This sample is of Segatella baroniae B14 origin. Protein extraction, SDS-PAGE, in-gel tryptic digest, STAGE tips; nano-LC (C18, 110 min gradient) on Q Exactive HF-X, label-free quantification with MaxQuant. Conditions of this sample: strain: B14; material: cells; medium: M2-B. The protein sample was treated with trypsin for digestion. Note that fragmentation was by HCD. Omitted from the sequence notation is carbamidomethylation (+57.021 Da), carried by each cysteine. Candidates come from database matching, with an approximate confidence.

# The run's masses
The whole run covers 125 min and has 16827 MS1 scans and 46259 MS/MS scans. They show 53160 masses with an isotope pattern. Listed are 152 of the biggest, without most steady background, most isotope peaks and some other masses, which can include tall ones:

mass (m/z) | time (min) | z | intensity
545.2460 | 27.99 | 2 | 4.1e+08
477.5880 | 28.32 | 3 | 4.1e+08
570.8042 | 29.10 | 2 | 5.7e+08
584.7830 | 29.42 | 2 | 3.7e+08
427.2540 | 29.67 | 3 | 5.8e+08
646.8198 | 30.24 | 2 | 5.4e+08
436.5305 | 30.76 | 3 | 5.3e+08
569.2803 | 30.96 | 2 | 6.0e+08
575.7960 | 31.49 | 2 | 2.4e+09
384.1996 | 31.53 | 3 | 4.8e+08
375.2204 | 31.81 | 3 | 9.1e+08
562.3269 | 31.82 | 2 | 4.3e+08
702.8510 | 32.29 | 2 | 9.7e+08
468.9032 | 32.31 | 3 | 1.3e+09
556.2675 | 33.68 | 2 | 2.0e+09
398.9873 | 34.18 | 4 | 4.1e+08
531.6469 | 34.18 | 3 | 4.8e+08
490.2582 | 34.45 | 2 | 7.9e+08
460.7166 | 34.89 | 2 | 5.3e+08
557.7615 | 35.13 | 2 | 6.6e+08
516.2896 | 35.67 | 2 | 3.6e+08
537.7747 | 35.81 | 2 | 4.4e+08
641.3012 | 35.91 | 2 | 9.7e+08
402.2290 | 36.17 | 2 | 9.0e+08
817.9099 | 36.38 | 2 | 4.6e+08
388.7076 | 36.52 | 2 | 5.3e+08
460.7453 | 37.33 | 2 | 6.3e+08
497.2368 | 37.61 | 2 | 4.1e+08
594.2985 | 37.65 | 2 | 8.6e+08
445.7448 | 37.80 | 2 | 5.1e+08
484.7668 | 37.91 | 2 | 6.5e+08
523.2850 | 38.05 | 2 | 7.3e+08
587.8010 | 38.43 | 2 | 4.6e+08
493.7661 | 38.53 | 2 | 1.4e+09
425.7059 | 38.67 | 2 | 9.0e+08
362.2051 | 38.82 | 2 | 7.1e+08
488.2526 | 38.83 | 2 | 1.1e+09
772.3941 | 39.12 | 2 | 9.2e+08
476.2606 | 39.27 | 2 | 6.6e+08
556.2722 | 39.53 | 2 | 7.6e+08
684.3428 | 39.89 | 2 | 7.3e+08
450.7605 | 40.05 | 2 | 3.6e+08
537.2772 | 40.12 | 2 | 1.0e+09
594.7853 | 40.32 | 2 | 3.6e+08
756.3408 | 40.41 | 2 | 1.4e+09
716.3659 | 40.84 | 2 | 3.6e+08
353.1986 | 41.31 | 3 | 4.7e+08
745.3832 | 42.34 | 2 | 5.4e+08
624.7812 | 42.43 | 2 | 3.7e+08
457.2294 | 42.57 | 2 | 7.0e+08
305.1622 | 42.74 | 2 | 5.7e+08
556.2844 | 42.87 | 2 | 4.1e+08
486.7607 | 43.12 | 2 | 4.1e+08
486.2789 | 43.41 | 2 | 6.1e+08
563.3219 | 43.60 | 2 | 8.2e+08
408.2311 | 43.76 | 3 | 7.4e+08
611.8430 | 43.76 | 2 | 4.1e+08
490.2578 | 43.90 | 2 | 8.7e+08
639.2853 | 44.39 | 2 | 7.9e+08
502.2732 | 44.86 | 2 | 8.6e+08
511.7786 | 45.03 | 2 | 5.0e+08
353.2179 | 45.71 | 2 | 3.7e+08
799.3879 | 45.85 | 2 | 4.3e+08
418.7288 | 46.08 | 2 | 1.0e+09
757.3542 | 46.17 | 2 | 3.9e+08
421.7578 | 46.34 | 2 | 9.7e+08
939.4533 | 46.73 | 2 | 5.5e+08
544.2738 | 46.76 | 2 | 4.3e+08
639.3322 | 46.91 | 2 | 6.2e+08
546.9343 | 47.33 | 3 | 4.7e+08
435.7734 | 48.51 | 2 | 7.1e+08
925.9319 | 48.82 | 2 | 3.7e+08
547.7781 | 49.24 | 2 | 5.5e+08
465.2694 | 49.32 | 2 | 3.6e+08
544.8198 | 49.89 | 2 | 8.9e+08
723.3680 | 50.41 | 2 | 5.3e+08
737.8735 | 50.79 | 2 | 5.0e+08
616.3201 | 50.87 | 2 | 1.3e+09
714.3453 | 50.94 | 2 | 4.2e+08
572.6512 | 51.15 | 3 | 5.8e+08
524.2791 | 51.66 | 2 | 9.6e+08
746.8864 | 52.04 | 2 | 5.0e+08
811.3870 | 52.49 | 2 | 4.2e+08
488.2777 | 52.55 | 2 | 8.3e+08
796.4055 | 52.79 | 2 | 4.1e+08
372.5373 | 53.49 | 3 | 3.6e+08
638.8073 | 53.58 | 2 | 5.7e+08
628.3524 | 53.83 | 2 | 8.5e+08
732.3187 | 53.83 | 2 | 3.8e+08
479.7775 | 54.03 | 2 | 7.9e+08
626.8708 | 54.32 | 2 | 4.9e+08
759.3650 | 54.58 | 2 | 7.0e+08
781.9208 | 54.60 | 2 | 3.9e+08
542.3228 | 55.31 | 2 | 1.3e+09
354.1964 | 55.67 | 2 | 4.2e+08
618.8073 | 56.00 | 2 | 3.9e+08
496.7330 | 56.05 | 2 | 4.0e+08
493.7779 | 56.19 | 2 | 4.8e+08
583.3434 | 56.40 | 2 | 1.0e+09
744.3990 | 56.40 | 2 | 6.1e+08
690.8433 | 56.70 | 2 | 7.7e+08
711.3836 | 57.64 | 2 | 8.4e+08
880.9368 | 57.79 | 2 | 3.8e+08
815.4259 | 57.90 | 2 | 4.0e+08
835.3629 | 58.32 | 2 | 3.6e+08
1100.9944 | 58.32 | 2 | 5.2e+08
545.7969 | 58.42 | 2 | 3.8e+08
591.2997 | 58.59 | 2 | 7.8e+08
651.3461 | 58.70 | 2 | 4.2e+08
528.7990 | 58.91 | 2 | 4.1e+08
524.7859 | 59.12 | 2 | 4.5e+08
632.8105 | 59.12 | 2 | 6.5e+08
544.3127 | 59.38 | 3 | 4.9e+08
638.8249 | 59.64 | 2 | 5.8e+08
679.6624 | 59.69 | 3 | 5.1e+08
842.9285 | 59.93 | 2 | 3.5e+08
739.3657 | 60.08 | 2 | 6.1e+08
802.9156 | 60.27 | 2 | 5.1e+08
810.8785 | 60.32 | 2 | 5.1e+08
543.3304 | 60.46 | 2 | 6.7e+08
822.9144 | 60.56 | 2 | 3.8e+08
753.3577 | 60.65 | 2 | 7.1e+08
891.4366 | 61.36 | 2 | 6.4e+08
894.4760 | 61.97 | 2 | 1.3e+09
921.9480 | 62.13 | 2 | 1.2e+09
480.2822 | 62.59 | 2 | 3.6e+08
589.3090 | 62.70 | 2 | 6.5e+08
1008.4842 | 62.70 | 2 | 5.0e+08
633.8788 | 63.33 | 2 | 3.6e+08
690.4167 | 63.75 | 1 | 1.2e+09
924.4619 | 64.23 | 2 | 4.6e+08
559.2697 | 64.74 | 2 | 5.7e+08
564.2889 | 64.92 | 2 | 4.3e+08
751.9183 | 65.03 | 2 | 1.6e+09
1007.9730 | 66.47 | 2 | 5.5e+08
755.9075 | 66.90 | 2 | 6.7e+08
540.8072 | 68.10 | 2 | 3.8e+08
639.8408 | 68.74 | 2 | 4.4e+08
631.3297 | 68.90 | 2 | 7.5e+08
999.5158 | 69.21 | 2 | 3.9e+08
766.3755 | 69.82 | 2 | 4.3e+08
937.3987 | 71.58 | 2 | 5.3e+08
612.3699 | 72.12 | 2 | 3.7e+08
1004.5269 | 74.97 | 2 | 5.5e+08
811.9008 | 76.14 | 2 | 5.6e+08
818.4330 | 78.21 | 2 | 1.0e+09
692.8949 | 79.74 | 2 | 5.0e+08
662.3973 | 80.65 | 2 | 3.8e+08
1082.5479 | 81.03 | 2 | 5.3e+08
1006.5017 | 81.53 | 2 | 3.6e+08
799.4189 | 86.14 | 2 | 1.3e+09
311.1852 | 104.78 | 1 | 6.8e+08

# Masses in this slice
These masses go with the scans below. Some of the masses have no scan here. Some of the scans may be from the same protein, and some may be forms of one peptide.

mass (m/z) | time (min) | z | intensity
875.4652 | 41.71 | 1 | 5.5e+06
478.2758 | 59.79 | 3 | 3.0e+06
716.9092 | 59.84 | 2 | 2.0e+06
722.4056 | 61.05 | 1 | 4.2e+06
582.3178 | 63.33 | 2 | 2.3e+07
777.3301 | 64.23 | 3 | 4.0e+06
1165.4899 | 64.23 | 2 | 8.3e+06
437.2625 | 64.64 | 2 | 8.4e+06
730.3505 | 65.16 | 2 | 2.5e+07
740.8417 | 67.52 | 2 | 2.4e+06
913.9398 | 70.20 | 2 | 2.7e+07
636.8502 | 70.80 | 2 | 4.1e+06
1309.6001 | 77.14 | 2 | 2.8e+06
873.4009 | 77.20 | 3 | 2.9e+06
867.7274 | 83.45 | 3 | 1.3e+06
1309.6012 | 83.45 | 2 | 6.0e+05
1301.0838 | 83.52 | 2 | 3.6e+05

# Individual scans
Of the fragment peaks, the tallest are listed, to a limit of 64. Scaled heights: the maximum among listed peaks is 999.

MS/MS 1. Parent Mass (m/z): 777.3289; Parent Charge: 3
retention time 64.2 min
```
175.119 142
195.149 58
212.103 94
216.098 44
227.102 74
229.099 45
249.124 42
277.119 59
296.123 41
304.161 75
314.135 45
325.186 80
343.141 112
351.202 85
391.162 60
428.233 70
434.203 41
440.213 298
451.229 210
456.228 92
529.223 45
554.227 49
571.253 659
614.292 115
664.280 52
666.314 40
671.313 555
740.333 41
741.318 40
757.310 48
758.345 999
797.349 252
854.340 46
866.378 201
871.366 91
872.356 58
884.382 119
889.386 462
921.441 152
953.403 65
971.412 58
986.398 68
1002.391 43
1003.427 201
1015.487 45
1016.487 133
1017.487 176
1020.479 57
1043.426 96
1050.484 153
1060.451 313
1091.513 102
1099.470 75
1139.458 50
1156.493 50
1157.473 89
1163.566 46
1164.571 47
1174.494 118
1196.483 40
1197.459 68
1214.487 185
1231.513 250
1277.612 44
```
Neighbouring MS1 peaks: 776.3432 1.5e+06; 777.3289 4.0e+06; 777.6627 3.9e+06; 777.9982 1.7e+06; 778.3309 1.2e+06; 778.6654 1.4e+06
Fragment assignments:
- 175.12: y1
- 212.10: int PN
- 216.10: int SQ
- 227.10: int PE
- 229.10: b2
- 249.12: int FE-CO
- 277.12: int FE
- 296.12: int PES-H2O
- 304.16: y2
- 314.14: int PES
- 325.19: int PNL
- 343.14: b3
- 428.23: a4
- 434.20: y3-NH3
- 440.21: int PNLD
- 451.23: y3
- 456.23: b4
- 529.22: int PESSQ
- 554.23: b5-NH3
- 571.25: b5
- 614.29: y4
- 671.31: y5
- 740.33: y6-H2O
- 741.32: y6-NH3
- 758.35: y6
- 797.35: b7
- 866.38: b8-H2O
- 872.36: y7-NH3
- 884.38: b8
- 889.39: y7
- 953.40: b9-H2O
- 971.41: b9
- 986.40: y8-NH3
- 1003.43: y8
- 1043.43: y9-NH3
- 1060.45: y9
- 1099.47: b10
- 1139.46: b11-NH3
- 1156.49: b11
- 1157.47: y10-NH3
- 1174.49: y10
- 1214.49: y11-NH3
- 1231.51: y11
Likeliest peptide: MPNLDPESSQGNGNMSGYFER [99%]
Protein: Putative membrane protein (PBR_2390, D8DUB4, Segatella baroniae)

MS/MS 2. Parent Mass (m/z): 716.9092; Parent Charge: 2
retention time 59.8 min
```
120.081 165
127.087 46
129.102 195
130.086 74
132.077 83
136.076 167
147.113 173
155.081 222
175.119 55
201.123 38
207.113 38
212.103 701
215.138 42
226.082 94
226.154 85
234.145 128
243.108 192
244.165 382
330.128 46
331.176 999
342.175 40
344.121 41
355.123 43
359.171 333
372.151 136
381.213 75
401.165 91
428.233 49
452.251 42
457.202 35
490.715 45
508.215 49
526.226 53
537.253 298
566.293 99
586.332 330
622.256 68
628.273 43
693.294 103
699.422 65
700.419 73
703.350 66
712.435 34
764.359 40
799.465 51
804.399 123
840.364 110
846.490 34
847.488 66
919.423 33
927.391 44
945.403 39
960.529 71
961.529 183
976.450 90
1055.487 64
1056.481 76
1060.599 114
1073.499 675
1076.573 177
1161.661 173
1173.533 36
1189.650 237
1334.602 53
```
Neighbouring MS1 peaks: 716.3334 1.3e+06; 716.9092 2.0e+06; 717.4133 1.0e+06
Fragment assignments:
- 129.10: y1-H2O
- 130.09: y1-NH3
- 136.08: immonium Y
- 147.11: y1
- 226.15: y2-H2O
- 244.17: y2
- 586.33: b10-H2O 2+
- 712.44: b6
- 799.47: b7
- 1076.57: b9
- 1161.66: a10
- 1189.65: b10
Likeliest peptide: LRDLTLSYNLPK [90%]
Protein: Putative membrane protein (PBR_2390, D8DUB4, Segatella baroniae)

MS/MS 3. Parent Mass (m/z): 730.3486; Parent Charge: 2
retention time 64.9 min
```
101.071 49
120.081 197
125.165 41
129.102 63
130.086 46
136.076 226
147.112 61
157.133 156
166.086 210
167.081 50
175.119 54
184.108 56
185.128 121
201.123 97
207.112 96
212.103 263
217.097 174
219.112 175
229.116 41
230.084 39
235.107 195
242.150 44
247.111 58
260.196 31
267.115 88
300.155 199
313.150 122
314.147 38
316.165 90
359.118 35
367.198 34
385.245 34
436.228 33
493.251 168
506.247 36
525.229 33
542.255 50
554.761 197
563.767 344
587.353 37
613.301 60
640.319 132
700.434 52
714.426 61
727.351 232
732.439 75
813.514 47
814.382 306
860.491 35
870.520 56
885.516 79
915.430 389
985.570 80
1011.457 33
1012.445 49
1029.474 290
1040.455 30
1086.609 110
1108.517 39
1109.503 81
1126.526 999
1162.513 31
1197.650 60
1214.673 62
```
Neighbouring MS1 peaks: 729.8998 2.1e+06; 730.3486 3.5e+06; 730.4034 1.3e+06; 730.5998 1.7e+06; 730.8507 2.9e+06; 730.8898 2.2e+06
Fragment assignments:
- 120.08: immonium F
- 175.12: y1
- 184.11: int PN-CO
- 207.11: a2
- 212.10: int PN
- 217.10: b2-H2O
- 235.11: b2
- 313.15: int PNT
- 316.17: b3-H2O
- 436.23: y4
- 493.25: y5
- 554.76: y11-H2O 2+
- 563.77: y11 2+
- 613.30: y12 2+
- 640.32: y6
- 727.35: y7
- 814.38: y8
- 915.43: y9
- 1011.46: y10-H2O
- 1012.45: y10-NH3
- 1029.47: y10
- 1108.52: y11-H2O
- 1109.50: y11-NH3
- 1126.53: y11
Likeliest peptide: FSVPNTSSFGGGFR [99%]
Protein: Putative membrane protein (PBR_2390, D8DUB4, Segatella baroniae)
Probably mixed in: VM[Oxidation]QTGDILNNVLK (2+, m/z 730.89): y1 147.11, b2 247.11, y2 260.20, y5 587.35, y6 700.43, y7 813.51, y9 985.57, y10 1086.61, y11 1214.67

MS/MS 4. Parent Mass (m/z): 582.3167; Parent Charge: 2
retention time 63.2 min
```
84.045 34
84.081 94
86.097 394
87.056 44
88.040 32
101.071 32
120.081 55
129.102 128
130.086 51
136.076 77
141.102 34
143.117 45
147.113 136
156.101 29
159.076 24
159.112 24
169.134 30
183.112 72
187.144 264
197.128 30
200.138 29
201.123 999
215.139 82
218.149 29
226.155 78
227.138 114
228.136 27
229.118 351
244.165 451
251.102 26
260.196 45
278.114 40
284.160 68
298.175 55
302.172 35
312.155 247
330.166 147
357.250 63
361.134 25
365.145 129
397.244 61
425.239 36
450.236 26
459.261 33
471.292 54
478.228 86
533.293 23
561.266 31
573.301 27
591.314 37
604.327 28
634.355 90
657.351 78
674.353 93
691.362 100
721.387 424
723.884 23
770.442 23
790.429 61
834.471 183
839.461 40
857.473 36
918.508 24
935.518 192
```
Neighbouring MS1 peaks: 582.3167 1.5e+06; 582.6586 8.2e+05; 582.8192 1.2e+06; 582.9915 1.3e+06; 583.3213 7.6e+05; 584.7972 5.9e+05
Fragment assignments:
- 84.08: immonium K-NH3
- 86.10: immonium L/I
- 87.06: immonium N
- 88.04: a1
- 129.10: y1-H2O
- 130.09: y1-NH3
- 136.08: immonium Y
- 147.11: y1
- 187.14: int LT-CO
- 197.13: int LT-H2O
- 201.12: a2
- 215.14: int LT
- 226.16: y2-H2O
- 227.14: y2-NH3
- 228.14: int NL
- 229.12: b2
- 244.17: y2
- 251.10: int SY
- 278.11: int YN
- 302.17: a3
- 312.16: b3-H2O
- 330.17: b3
- 357.25: y3
- 365.15: int SYN
- 425.24: b4-H2O
- 459.26: y8-H2O 2+
- 471.29: y4
- 478.23: int LSYN
- 634.36: y5
- 721.39: y6
- 834.47: y7
- 935.52: y8
Likeliest peptide: DLTLSYNLPK [65%] / DITLSYNLPK [35%]
Leucine and isoleucine cannot be told apart here.
Protein: Putative membrane protein (PBR_2390, D8DUB4, Segatella baroniae)
Probably mixed in: KADLTGAISVVSASDIAK (3+, m/z 582.66): b2 200.14, y2 218.15, y5 533.29, y6 604.33, b7 657.35, y7 691.36, b8 770.44, y8 790.43, b9 857.47

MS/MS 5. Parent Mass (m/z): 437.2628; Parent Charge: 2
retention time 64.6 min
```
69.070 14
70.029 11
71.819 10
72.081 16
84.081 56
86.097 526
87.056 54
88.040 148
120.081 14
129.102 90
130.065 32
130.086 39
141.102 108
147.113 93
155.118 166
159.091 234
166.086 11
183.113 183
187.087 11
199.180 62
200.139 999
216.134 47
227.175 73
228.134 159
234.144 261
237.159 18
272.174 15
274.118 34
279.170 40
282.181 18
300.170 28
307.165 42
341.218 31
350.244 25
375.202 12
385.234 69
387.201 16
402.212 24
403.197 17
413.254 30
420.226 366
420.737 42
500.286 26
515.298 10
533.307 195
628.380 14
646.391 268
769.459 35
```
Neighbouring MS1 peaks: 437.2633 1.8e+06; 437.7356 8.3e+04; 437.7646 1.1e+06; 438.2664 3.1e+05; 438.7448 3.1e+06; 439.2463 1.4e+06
Fragment assignments:
- 84.08: immonium K-NH3
- 86.10: immonium L/I
- 87.06: a1
- 129.10: y1-H2O
- 130.09: y1-NH3
- 147.11: y1
- 159.09: immonium W
- 199.18: int IL-CO
- 200.14: a2
- 216.13: y2-H2O
- 227.18: int IL
- 228.13: b2
- 234.14: y2
- 272.17: int LW-CO
- 274.12: int WS
- 300.17: int LW
- 341.22: b3
- 387.20: int LWS
- 402.21: y3-H2O
- 403.20: y3-NH3
- 413.25: int LLW
- 420.23: y3
- 500.29: int LLWS
- 515.30: y4-H2O
- 533.31: y4
- 628.38: y5-H2O
- 646.39: y5
Likeliest peptide: NILLWSK [99%]
Protein: Putative membrane protein (PBR_2390, D8DUB4, Segatella baroniae)

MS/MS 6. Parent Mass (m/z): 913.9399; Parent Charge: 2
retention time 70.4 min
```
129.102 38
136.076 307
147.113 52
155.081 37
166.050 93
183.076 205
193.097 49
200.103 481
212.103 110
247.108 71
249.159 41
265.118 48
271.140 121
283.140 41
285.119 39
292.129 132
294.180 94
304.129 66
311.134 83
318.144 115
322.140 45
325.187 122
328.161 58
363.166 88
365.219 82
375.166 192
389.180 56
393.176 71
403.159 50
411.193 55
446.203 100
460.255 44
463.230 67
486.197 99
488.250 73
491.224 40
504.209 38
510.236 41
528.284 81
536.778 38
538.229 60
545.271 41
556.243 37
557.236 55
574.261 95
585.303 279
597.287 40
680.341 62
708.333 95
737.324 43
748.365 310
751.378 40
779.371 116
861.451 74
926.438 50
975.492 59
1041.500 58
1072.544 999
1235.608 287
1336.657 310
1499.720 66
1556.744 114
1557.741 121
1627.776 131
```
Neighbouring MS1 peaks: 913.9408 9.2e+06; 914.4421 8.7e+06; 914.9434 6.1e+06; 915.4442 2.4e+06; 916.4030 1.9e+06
Fragment assignments:
- 129.10: y1-H2O
- 136.08: immonium Y
- 147.11: y1
- 183.08: b2-NH3
- 200.10: b2
- 212.10: int PN
- 247.11: int YT-H2O
- 265.12: int YT
- 271.14: b3
- 292.13: int AGY
- 294.18: y2
- 304.13: int GYT-H2O
- 311.13: b4-NH3
- 322.14: int GYT
- 325.19: int PNI
- 328.16: b4
- 365.22: y3
- 375.17: int YPN
- 393.18: int AGYT
- 463.23: a5
- 488.25: y8 2+
- 491.22: b5
- 528.28: y4
- 536.78: y9 2+
- 545.27: int PNIYG
- 574.26: b6-H2O
- 585.30: y5
- 708.33: int PNIYGY
- 737.32: b7-H2O
- 748.37: y6
- 861.45: y7
- 975.49: y8
- 1072.54: y9
- 1235.61: y10
- 1336.66: y11
- 1499.72: y12
- 1556.74: y13
- 1557.74: y13 isotope
- 1627.78: y14
Likeliest peptide: AQAGYTYPNIYGYAFK [99%]
Protein: Putative membrane protein (PBR_2390, D8DUB4, Segatella baroniae)

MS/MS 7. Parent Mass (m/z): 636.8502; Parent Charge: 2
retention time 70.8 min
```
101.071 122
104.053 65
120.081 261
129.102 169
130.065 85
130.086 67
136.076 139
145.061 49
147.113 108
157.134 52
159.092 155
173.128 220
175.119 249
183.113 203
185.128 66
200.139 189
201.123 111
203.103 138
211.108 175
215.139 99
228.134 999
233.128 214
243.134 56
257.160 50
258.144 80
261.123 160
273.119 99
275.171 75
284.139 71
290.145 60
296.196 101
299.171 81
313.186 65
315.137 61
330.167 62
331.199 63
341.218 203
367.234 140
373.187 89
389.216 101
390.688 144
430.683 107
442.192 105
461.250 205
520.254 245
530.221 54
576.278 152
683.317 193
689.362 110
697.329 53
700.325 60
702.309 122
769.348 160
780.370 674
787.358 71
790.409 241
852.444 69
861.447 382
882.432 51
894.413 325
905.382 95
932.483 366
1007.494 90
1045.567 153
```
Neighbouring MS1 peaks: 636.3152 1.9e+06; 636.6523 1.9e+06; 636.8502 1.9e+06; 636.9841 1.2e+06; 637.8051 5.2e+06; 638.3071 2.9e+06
Fragment assignments:
- 101.07: immonium Q
- 129.10: y1-H2O
- 130.09: y1-NH3
- 147.11: y1
- 159.09: immonium W
- 200.14: a2
- 211.11: b2-NH3
- 228.13: b2
- 257.16: y2-H2O
- 258.14: y2-NH3
- 275.17: y2
- 299.17: int NLA
- 330.17: int TLD
- 341.22: b3
- 461.25: y3
- 576.28: y4
- 689.36: y5
- 790.41: y6
- 861.45: y7
- 932.48: y8
- 1045.57: y9
Likeliest peptide: LNLAATLDWQK [99%]
Protein: Putative membrane protein (PBR_2390, D8DUB4, Segatella baroniae)
Probably mixed in: SGQQEGLSIINPYMVDR (3+, m/z 636.32): b2 145.06, y1 175.12, b3 273.12, y2 290.15, y3 389.22, y4 520.25, b5 530.22, y5 683.32, b7 700.33, y6 780.37, b8 787.36, y7 894.41, y8 1007.49

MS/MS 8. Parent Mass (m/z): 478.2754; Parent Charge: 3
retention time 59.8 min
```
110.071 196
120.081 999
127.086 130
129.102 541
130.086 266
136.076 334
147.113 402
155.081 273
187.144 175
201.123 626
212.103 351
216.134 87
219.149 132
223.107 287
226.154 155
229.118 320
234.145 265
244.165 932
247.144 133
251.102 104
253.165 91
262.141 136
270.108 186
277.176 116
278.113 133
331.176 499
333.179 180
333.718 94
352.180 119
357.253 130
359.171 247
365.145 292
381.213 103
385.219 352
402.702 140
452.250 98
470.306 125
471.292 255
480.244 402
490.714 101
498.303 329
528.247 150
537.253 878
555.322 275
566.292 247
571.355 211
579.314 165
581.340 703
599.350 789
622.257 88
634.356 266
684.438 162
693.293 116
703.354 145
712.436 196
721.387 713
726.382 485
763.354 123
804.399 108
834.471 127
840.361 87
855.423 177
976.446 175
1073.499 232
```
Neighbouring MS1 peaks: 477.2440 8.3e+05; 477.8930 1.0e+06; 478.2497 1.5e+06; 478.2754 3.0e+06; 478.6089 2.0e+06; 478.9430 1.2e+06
The same neutral mass as scan 2, at another charge and at about the same time. Recurring here: scan 2's b6, y1 and y2.
Fragment assignments:
- 127.09: b2-NH3 2+
- 129.10: y1-H2O
- 130.09: y1-NH3
- 136.08: immonium Y
- 147.11: y1
- 226.15: y2-H2O
- 244.17: y2
- 253.17: b2-NH3
- 357.25: y3
- 365.15: int SYN
- 385.22: b3
- 470.31: a4
- 471.29: y4
- 498.30: b4
- 571.36: a5
- 581.34: b5-H2O
- 599.35: b5
- 634.36: y5
- 684.44: a6
- 712.44: b6
- 721.39: y6
- 834.47: y7
Likeliest peptide: LRDLTLSYNLPK [99%]
Protein: Putative membrane protein (PBR_2390, D8DUB4, Segatella baroniae)
Probably mixed in: VEFVFADK (2+, m/z 477.75): b2 229.12, y2 262.14, y3 333.18, y4 480.24, y5 579.31, y6 726.38, y7 855.42

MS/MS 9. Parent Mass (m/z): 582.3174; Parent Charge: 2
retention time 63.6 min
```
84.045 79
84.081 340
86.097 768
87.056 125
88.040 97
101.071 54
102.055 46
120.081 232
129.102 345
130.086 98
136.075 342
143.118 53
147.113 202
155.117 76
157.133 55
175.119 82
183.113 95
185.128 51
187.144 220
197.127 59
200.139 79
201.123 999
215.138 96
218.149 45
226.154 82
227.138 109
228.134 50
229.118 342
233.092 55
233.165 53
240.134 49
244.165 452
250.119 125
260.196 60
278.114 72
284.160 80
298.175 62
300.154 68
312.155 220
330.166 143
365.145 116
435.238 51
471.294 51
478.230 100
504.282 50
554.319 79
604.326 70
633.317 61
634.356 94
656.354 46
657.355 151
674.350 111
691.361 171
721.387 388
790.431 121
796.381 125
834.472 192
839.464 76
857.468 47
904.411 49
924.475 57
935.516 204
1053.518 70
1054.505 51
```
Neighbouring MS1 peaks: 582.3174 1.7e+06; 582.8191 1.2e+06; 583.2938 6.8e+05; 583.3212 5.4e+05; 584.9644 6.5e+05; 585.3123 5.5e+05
Against scan 8, the neutral mass is about 269.18 Da lighter. Recurring here: that scan's y1, y2, y4, y5, y6 and y7. Moved by the same mass: scan 8's b4 to 229.12 (b2 here), b5 to 330.17 (b3 here).
Fragment assignments:
- 84.08: immonium K-NH3
- 86.10: immonium L/I
- 87.06: immonium N
- 88.04: a1
- 129.10: y1-H2O
- 130.09: y1-NH3
- 136.08: immonium Y
- 147.11: y1
- 187.14: int LT-CO
- 197.13: int LT-H2O
- 200.14: int NL-CO
- 201.12: a2
- 215.14: int LT
- 226.15: y2-H2O
- 227.14: y2-NH3
- 228.13: int NL
- 229.12: b2
- 244.17: y2
- 250.12: int YN-CO
- 278.11: int YN
- 312.16: b3-H2O
- 330.17: b3
- 365.15: int SYN
- 471.29: y4
- 478.23: int LSYN
- 634.36: y5
- 721.39: y6
- 834.47: y7
- 935.52: y8
Likeliest peptide: DLTLSYNLPK [65%] / DITLSYNLPK [35%]
Leucine and isoleucine cannot be told apart here.
Protein: Putative membrane protein (PBR_2390, D8DUB4, Segatella baroniae)

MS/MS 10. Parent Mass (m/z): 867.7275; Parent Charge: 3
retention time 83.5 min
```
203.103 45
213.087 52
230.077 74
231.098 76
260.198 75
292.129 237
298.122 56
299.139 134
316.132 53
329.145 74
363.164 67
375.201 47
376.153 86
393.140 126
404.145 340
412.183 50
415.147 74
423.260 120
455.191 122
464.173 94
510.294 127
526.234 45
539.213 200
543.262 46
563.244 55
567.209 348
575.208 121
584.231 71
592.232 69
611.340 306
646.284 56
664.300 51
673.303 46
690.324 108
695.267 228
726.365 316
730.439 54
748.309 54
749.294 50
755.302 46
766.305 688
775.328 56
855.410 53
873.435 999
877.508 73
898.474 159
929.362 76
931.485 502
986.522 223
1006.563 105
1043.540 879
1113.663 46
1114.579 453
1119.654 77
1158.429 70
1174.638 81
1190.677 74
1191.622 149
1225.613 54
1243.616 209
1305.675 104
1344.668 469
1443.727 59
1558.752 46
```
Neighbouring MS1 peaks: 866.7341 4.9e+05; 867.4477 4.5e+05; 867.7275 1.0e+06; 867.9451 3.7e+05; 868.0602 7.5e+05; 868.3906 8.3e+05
Fragment assignments:
- 203.10: int TE-CO
- 213.09: a2
- 230.08: int ND
- 231.10: int TE
- 260.20: y2
- 292.13: int YQ
- 329.15: int NDV
- 363.16: int YQA
- 376.15: a3
- 393.14: int YND
- 404.15: b3
- 423.26: y3
- 455.19: int YYQ
- 510.29: y4
- 539.21: a4
- 567.21: b4
- 584.23: int EYYQ
- 611.34: y5
- 695.27: b5
- 726.37: y6
- 766.31: b6
- 873.44: y7
- 929.36: b7
- 986.52: y8
- 1043.54: y9
- 1114.58: y10
- 1158.43: b9
- 1225.61: y11-H2O
- 1243.62: y11
- 1344.67: y12
- 1443.73: y13
- 1558.75: y14
Likeliest peptide: [Gln->pyro-Glu]-QEYYQAYNDVTEAGIFDTSYLK [99%]
Protein: Putative membrane protein (PBR_2390, D8DUB4, Segatella baroniae)

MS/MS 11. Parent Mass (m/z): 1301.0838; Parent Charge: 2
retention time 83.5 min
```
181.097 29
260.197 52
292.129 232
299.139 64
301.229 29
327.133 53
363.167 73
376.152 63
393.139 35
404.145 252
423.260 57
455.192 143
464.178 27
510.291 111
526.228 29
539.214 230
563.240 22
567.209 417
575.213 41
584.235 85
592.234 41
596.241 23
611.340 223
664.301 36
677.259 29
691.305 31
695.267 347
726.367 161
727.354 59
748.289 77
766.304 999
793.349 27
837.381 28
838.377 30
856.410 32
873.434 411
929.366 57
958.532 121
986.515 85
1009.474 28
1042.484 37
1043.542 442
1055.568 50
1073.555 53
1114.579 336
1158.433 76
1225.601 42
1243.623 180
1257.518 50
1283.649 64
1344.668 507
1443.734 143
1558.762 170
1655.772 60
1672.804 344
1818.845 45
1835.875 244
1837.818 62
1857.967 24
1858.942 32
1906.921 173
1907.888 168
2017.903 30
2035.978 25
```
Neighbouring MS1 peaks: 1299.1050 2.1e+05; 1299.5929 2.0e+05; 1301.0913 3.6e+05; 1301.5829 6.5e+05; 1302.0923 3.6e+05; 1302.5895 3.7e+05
Same neutral mass as scan 10, at another charge and at about the same time. Shared peaks include that scan's y7, y8, y9, y10, y11, y12, y13 and y14.
Fragment assignments:
- 260.20: y2
- 292.13: int YQ
- 299.14: int YY-CO
- 327.13: int YY
- 363.17: int YQA
- 376.15: a3
- 393.14: int YND
- 404.15: b3
- 423.26: y3
- 455.19: int YYQ
- 464.18: int AYND
- 510.29: y4
- 526.23: int YYQA
- 539.21: a4
- 567.21: b4
- 584.24: int EYYQ
- 611.34: y5
- 677.26: b5-H2O
- 695.27: b5
- 726.37: y6
- 748.29: b6-H2O
- 766.30: b6
- 856.41: y7-NH3
- 873.43: y7
- 929.37: b7
- 986.52: y8
- 1009.47: y18-NH3 2+
- 1043.54: y9
- 1114.58: y10
- 1158.43: b9
- 1225.60: y11-H2O
- 1243.62: y11
- 1344.67: y12
- 1443.73: y13
- 1558.76: y14
- 1655.77: y15-NH3
- 1672.80: y15
- 1818.85: y16-NH3
- 1835.88: y16
- 1906.92: y17
Likeliest peptide: [Gln->pyro-Glu]-QEYYQAYNDVTEAGIFDTSYLK [99%]
Protein: Putative membrane protein (PBR_2390, D8DUB4, Segatella baroniae)

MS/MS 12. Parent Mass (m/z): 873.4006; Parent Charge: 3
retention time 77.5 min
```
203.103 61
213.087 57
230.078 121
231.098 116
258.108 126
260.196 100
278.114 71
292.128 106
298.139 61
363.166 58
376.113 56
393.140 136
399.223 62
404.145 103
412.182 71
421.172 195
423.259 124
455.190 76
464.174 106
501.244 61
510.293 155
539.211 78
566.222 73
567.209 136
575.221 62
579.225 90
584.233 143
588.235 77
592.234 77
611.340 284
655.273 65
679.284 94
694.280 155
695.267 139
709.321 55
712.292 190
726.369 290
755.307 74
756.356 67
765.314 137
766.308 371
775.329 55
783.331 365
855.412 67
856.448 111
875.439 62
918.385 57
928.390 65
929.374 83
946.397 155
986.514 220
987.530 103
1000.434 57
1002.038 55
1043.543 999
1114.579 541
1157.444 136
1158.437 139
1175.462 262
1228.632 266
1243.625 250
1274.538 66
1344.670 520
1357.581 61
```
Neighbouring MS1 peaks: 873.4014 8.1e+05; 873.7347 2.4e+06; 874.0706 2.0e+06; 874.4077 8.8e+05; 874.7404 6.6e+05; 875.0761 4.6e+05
Against scan 10, this peptide measures about 17.02 Da heavier. Shared peaks include scan 10's y4, y5, y6, y8, y9, y10, y11 and y12. Shifted by that mass: that scan's b3 to 421.17, b4 to 584.23, b5 to 712.29, b6 to 783.33, b7 to 946.40.
Fragment assignments:
- 203.10: int TE-CO
- 213.09: int TE-H2O
- 230.08: int ND
- 231.10: int TE
- 258.11: b2
- 260.20: y2
- 278.11: int YN
- 292.13: int YQ
- 363.17: int YQA
- 393.14: int YND
- 404.15: b3-NH3
- 421.17: b3
- 423.26: y3
- 455.19: int YYQ
- 464.17: int AYND
- 510.29: y4
- 566.22: b4-H2O
- 567.21: b4-NH3
- 584.23: b4
- 611.34: y5
- 694.28: b5-H2O
- 695.27: b5-NH3
- 712.29: b5
- 726.37: y6
- 765.31: b6-H2O
- 766.31: b6-NH3
- 783.33: b6
- 855.41: y7-H2O
- 928.39: b7-H2O
- 929.37: b7-NH3
- 946.40: b7
- 986.51: y8
- 1043.54: y9
- 1114.58: y10
- 1157.44: b9-H2O
- 1158.44: b9-NH3
- 1175.46: b9
- 1243.63: y11
- 1274.54: b10
- 1344.67: y12
- 1357.58: b11-H2O
Likeliest peptide: QEYYQAYNDVTEAGIFDTSYLK [99%]
Protein: Putative membrane protein (PBR_2390, D8DUB4, Segatella baroniae)

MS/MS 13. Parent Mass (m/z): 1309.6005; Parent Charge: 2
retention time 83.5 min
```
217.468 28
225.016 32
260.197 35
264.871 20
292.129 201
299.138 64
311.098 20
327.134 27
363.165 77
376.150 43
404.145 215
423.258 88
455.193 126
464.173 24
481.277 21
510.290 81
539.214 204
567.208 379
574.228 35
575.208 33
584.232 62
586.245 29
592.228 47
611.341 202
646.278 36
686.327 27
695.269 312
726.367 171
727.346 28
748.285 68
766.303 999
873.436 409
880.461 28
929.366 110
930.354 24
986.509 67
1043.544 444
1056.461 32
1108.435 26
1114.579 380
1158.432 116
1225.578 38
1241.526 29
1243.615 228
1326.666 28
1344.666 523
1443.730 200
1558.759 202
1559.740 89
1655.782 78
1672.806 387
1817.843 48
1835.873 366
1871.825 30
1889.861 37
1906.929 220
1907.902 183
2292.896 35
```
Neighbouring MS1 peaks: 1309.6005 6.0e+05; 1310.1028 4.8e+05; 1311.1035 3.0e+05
The same neutral mass as scan 12, in a different charge state, but 6 min later. The peaks in common include that scan's y4, y5, y6, y8, y9, y10, y11 and y12.
Fragment assignments:
- 260.20: y2
- 292.13: int YQ
- 299.14: int YY-CO
- 327.13: int YY
- 363.17: int YQA
- 404.15: b3-NH3
- 423.26: y3
- 455.19: int YYQ
- 510.29: y4
- 567.21: b4-NH3
- 584.23: b4
- 611.34: y5
- 695.27: b5-NH3
- 726.37: y6
- 766.30: b6-NH3
- 873.44: y7
- 929.37: b7-NH3
- 986.51: y8
- 1043.54: y9
- 1114.58: y10
- 1158.43: b9-NH3
- 1243.62: y11
- 1326.67: y12-H2O
- 1344.67: y12
- 1443.73: y13
- 1558.76: y14
- 1655.78: y15-NH3
- 1672.81: y15
- 1817.84: y16-H2O
- 1835.87: y16
- 1889.86: y17-NH3
- 1906.93: y17
Likeliest peptide: QEYYQAYNDVTEAGIFDTSYLK [99%]
Protein: Putative membrane protein (PBR_2390, D8DUB4, Segatella baroniae)

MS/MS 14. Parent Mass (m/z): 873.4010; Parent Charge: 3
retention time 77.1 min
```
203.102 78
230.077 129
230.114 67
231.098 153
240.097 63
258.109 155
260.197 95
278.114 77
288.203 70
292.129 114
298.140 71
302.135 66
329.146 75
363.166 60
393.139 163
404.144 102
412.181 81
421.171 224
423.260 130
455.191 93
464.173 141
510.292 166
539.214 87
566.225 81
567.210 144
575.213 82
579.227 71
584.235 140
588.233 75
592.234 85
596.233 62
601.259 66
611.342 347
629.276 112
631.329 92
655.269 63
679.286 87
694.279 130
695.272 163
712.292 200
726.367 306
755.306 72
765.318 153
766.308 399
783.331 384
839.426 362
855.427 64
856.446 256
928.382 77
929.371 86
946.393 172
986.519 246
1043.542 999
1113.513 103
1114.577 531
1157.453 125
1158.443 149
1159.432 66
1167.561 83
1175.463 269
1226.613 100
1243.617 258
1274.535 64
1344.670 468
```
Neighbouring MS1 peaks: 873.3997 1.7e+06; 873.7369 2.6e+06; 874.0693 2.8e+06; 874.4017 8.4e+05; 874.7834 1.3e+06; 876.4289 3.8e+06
The same precursor as scan 12 and at about the same time. Shared peaks include that scan's y4, y5, y6, y8, y9, y10, y11 and y12.
Fragment assignments:
- 203.10: int TE-CO
- 230.08: int ND
- 230.11: a2
- 231.10: int TE
- 240.10: b2-H2O
- 258.11: b2
- 260.20: y2
- 278.11: int YN
- 292.13: int YQ
- 302.14: int TEA
- 329.15: int NDV
- 363.17: int YQA
- 393.14: int YND
- 404.14: b3-NH3
- 421.17: b3
- 423.26: y3
- 455.19: int YYQ
- 510.29: y4
- 566.23: b4-H2O
- 567.21: b4-NH3
- 584.24: b4
- 611.34: y5
- 694.28: b5-H2O
- 695.27: b5-NH3
- 712.29: b5
- 726.37: y6
- 765.32: b6-H2O
- 766.31: b6-NH3
- 783.33: b6
- 855.43: y7-H2O
- 928.38: b7-H2O
- 929.37: b7-NH3
- 946.39: b7
- 986.52: y8
- 1043.54: y9
- 1114.58: y10
- 1157.45: b9-H2O
- 1158.44: b9-NH3
- 1175.46: b9
- 1243.62: y11
- 1274.54: b10
- 1344.67: y12
Likeliest peptide: QEYYQAYNDVTEAGIFDTSYLK [99%]
Protein: Putative membrane protein (PBR_2390, D8DUB4, Segatella baroniae)

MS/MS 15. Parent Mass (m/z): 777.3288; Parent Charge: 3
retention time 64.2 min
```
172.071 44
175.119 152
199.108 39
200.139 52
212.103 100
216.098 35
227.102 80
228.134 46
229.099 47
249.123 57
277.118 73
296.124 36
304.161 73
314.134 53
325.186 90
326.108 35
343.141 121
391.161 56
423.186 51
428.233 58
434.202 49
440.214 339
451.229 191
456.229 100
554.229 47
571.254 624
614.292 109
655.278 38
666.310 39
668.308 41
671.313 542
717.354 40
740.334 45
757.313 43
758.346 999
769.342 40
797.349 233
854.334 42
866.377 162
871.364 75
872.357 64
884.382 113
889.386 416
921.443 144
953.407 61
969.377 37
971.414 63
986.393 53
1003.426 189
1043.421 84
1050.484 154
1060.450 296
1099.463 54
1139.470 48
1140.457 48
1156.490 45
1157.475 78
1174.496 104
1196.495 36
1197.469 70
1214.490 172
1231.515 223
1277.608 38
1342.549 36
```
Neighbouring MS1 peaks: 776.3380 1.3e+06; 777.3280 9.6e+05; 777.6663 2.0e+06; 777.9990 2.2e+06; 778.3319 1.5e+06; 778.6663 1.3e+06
The same precursor as scan 1 and at about the same time. Recurring here: scan 1's y4, y5, y6, y7, y8, y9, y10 and y11.
Fragment assignments:
- 172.07: int GN
- 175.12: y1
- 199.11: int PE-CO
- 200.14: int NL-CO
- 212.10: int PN
- 216.10: int SQ
- 227.10: int PE
- 228.13: int NL
- 229.10: b2
- 249.12: int FE-CO
- 277.12: int FE
- 296.12: int PES-H2O
- 304.16: y2
- 314.13: int PES
- 325.19: int PNL
- 343.14: b3
- 428.23: a4
- 434.20: y3-NH3
- 440.21: int PNLD
- 451.23: y3
- 456.23: b4
- 554.23: b5-NH3
- 571.25: b5
- 614.29: y4
- 666.31: int PNLDPE
- 668.31: b6
- 671.31: y5
- 740.33: y6-H2O
- 758.35: y6
- 797.35: b7
- 866.38: b8-H2O
- 872.36: y7-NH3
- 884.38: b8
- 889.39: y7
- 953.41: b9-H2O
- 971.41: b9
- 986.39: y8-NH3
- 1003.43: y8
- 1043.42: y9-NH3
- 1060.45: y9
- 1099.46: b10
- 1139.47: b11-NH3
- 1156.49: b11
- 1157.48: y10-NH3
- 1174.50: y10
- 1214.49: y11-NH3
- 1231.52: y11
- 1342.55: y12-NH3
Likeliest peptide: MPNLDPESSQGNGNMSGYFER [99%]
Protein: Putative membrane protein (PBR_2390, D8DUB4, Segatella baroniae)

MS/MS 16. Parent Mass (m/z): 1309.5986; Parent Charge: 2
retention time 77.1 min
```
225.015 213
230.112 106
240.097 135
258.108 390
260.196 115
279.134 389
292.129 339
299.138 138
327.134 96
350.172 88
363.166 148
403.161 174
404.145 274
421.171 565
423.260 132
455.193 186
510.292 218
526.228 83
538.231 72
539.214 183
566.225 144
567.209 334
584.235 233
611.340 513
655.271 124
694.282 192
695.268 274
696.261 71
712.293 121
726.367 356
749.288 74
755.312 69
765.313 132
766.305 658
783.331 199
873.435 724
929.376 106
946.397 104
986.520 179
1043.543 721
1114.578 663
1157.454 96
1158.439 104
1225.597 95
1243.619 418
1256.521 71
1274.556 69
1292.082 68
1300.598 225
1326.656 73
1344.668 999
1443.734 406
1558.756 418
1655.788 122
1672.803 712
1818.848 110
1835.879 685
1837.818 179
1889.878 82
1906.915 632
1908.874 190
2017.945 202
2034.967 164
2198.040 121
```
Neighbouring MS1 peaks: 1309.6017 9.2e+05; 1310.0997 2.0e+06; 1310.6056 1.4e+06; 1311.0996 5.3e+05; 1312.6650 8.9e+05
The same neutral mass as scan 14, in a different charge state and at about the same time. Shared peaks include that scan's y4, y5, y6, y8, y9, y10, y11 and y12.
Fragment assignments:
- 230.11: a2
- 240.10: b2-H2O
- 258.11: b2
- 260.20: y2
- 292.13: int YQ
- 299.14: int YY-CO
- 327.13: int YY
- 363.17: int YQA
- 403.16: b3-H2O
- 404.15: b3-NH3
- 421.17: b3
- 423.26: y3
- 455.19: int YYQ
- 510.29: y4
- 526.23: int YYQA
- 566.23: b4-H2O
- 567.21: b4-NH3
- 584.24: b4
- 611.34: y5
- 694.28: b5-H2O
- 695.27: b5-NH3
- 712.29: b5
- 726.37: y6
- 765.31: b6-H2O
- 766.31: b6-NH3
- 783.33: b6
- 873.44: y7
- 946.40: b7
- 986.52: y8
- 1043.54: y9
- 1114.58: y10
- 1157.45: b9-H2O
- 1158.44: b9-NH3
- 1243.62: y11
- 1256.52: b10-H2O
- 1300.60: prec-H2O 2+
- 1326.66: y12-H2O
- 1344.67: y12
- 1443.73: y13
- 1558.76: y14
- 1655.79: y15-NH3
- 1672.80: y15
- 1818.85: y16-NH3
- 1835.88: y16
- 1889.88: y17-NH3
- 1906.92: y17
- 2017.95: y18-NH3
- 2034.97: y18
- 2198.04: y19
Likeliest peptide: QEYYQAYNDVTEAGIFDTSYLK [99%]
Protein: Putative membrane protein (PBR_2390, D8DUB4, Segatella baroniae)

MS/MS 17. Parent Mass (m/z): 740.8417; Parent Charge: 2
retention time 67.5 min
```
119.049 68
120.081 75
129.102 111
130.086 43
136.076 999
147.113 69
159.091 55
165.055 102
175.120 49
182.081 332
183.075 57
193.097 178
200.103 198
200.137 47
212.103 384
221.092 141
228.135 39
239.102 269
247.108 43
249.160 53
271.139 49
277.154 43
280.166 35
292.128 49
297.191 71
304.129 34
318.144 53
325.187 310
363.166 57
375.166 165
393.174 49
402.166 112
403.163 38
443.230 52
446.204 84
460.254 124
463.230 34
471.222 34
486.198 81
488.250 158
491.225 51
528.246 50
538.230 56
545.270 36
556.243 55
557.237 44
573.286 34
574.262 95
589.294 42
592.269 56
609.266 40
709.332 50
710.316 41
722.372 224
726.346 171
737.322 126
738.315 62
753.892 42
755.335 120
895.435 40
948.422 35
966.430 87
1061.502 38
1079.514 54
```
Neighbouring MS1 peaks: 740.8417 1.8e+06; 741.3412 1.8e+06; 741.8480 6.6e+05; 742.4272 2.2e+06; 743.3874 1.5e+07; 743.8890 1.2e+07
Against scan 6, this peptide measures about 346.20 Da lighter. Shared peaks include that scan's b2, b3 and b5. Shifted by that mass: that scan's y5 to 239.10 (y2 here), y6 to 402.17 (y3 here), y9 to 726.35 (y6 here).
Fragment assignments:
- 136.08: immonium Y
- 182.08: y1
- 183.08: b2-NH3
- 200.10: b2
- 200.14: int NI-CO
- 212.10: int PN
- 221.09: y2-H2O
- 228.14: int NI
- 239.10: y2
- 249.16: int IY-CO
- 271.14: b3
- 277.15: int IY
- 292.13: int AGY
- 325.19: int PNI
- 375.17: int YPN
- 393.17: int AGYT
- 402.17: y3
- 463.23: a5
- 488.25: int YPNI
- 491.23: b5
- 545.27: int PNIYG
- 574.26: b6-H2O
- 592.27: b6
- 726.35: y6
- 737.32: b7-H2O
- 738.32: b7-NH3
- 755.34: b7
- 948.42: b9-H2O
- 966.43: b9
- 1061.50: b10-H2O
- 1079.51: b10
Likeliest peptide: AQAGYTYPNIYGY [99%]
Protein: Putative membrane protein (PBR_2390, D8DUB4, Segatella baroniae)

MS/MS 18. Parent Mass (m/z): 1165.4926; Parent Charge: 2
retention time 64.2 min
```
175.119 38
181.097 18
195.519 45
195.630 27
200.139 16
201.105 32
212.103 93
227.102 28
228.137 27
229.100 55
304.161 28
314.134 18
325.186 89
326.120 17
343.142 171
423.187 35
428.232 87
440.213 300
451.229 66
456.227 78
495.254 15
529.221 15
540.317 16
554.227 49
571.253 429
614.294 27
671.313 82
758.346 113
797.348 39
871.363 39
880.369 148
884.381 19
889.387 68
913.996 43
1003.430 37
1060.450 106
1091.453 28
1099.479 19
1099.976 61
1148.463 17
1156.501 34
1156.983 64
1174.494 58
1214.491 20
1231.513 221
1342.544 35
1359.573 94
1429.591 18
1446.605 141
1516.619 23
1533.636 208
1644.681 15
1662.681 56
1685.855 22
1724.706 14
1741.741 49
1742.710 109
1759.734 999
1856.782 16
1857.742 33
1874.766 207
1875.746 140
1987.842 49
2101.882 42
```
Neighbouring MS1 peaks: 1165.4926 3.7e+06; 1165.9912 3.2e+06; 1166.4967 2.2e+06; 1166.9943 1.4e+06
The same neutral mass as scan 1, at another charge and at about the same time. Recurring here: scan 1's y4, y5, y6, y7, y8, y9, y10 and y11.
Fragment assignments:
- 175.12: y1
- 201.11: a2
- 212.10: int PN
- 227.10: int PE
- 229.10: b2
- 304.16: y2
- 314.13: int PES
- 325.19: int PNL
- 326.12: b3-NH3
- 343.14: b3
- 428.23: a4
- 440.21: int PNLD
- 451.23: y3
- 456.23: b4
- 529.22: int PESSQ
- 554.23: b5-NH3
- 571.25: b5
- 614.29: y4
- 671.31: y5
- 758.35: y6
- 797.35: b7
- 880.37: y16 2+
- 884.38: b8
- 889.39: y7
- 1003.43: y8
- 1060.45: y9
- 1091.45: y20-NH3 2+
- 1099.48: b10
- 1099.98: y20 2+
- 1156.50: b11
- 1156.98: prec-NH3 2+
- 1174.49: y10
- 1214.49: y11-NH3
- 1231.51: y11
- 1342.54: y12-NH3
- 1359.57: y12
- 1429.59: y13-NH3
- 1446.61: y13
- 1516.62: y14-NH3
- 1533.64: y14
- 1644.68: y15-H2O
- 1662.68: y15
- 1742.71: y16-NH3
- 1759.73: y16
- 1857.74: y17-NH3
- 1874.77: y17
- 1987.84: y18
- 2101.88: y19
Likeliest peptide: MPNLDPESSQGNGNMSGYFER [99%]
Protein: Putative membrane protein (PBR_2390, D8DUB4, Segatella baroniae)

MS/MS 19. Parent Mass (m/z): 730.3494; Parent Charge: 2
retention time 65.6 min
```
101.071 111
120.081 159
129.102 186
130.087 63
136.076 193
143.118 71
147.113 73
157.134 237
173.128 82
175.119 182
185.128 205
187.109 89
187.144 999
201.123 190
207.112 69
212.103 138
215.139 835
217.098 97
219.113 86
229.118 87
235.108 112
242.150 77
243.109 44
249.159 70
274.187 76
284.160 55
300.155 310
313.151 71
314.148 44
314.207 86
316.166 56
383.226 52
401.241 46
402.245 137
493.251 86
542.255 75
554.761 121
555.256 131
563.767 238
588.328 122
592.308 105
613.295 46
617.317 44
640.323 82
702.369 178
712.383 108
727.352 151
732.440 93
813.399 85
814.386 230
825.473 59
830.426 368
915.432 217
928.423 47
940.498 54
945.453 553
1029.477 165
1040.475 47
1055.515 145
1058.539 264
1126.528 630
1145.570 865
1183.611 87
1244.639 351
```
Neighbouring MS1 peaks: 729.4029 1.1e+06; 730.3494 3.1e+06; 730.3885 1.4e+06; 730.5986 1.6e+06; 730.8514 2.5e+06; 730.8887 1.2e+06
Same precursor as scan 3. Shared peaks include that scan's y6, y7, y8, y9, y10, y11, y11 2+ and y12 2+.
Fragment assignments:
- 120.08: immonium F
- 175.12: y1
- 207.11: a2
- 217.10: b2-H2O
- 235.11: b2
- 284.16: int SVP
- 313.15: int PNT
- 316.17: b3-H2O
- 493.25: y5
- 554.76: y11-H2O 2+
- 555.26: y11-NH3 2+
- 563.77: y11 2+
- 613.30: y12 2+
- 640.32: y6
- 727.35: y7
- 814.39: y8
- 915.43: y9
- 1029.48: y10
- 1126.53: y11
Likeliest peptide: FSVPNTSSFGGGFR [99%]
Protein: Putative membrane protein (PBR_2390, D8DUB4, Segatella baroniae)

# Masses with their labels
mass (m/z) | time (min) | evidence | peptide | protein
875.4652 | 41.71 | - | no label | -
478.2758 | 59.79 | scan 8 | LRDLTLSYNLPK | Putative membrane protein (D8DUB4)
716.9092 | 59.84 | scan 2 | LRDLTLSYNLPK | Putative membrane protein (D8DUB4)
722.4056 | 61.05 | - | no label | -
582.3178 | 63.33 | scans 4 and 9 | DLTLSYNLPK (I or L uncertain) | Putative membrane protein (D8DUB4)
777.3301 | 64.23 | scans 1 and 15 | MPNLDPESSQGNGNMSGYFER | Putative membrane protein (D8DUB4)
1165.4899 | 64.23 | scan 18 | MPNLDPESSQGNGNMSGYFER | Putative membrane protein (D8DUB4)
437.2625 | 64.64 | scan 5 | NILLWSK | Putative membrane protein (D8DUB4)
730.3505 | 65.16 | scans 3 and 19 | FSVPNTSSFGGGFR | Putative membrane protein (D8DUB4)
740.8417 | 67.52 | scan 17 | AQAGYTYPNIYGY | Putative membrane protein (D8DUB4)
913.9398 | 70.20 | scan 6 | AQAGYTYPNIYGYAFK | Putative membrane protein (D8DUB4)
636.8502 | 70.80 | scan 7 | LNLAATLDWQK | Putative membrane protein (D8DUB4)
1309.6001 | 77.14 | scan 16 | QEYYQAYNDVTEAGIFDTSYLK | Putative membrane protein (D8DUB4)
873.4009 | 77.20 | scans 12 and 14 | QEYYQAYNDVTEAGIFDTSYLK | Putative membrane protein (D8DUB4)
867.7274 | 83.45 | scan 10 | [Gln->pyro-Glu]-QEYYQAYNDVTEAGIFDTSYLK | Putative membrane protein (D8DUB4)
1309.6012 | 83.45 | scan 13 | QEYYQAYNDVTEAGIFDTSYLK | Putative membrane protein (D8DUB4)
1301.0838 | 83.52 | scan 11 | [Gln->pyro-Glu]-QEYYQAYNDVTEAGIFDTSYLK | Putative membrane protein (D8DUB4)

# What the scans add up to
- Scans 1, 2, 3, 4, 5, 6, 7, 8, 9, 10, 11, 12, 13, 14, 15, 16, 17, 18 and 19: 9 peptides of Putative membrane protein (PBR_2390, D8DUB4, Segatella baroniae). These scans cover residues 845-860, 903-913, 962-995 and 1009-1050 of its 1053 residues.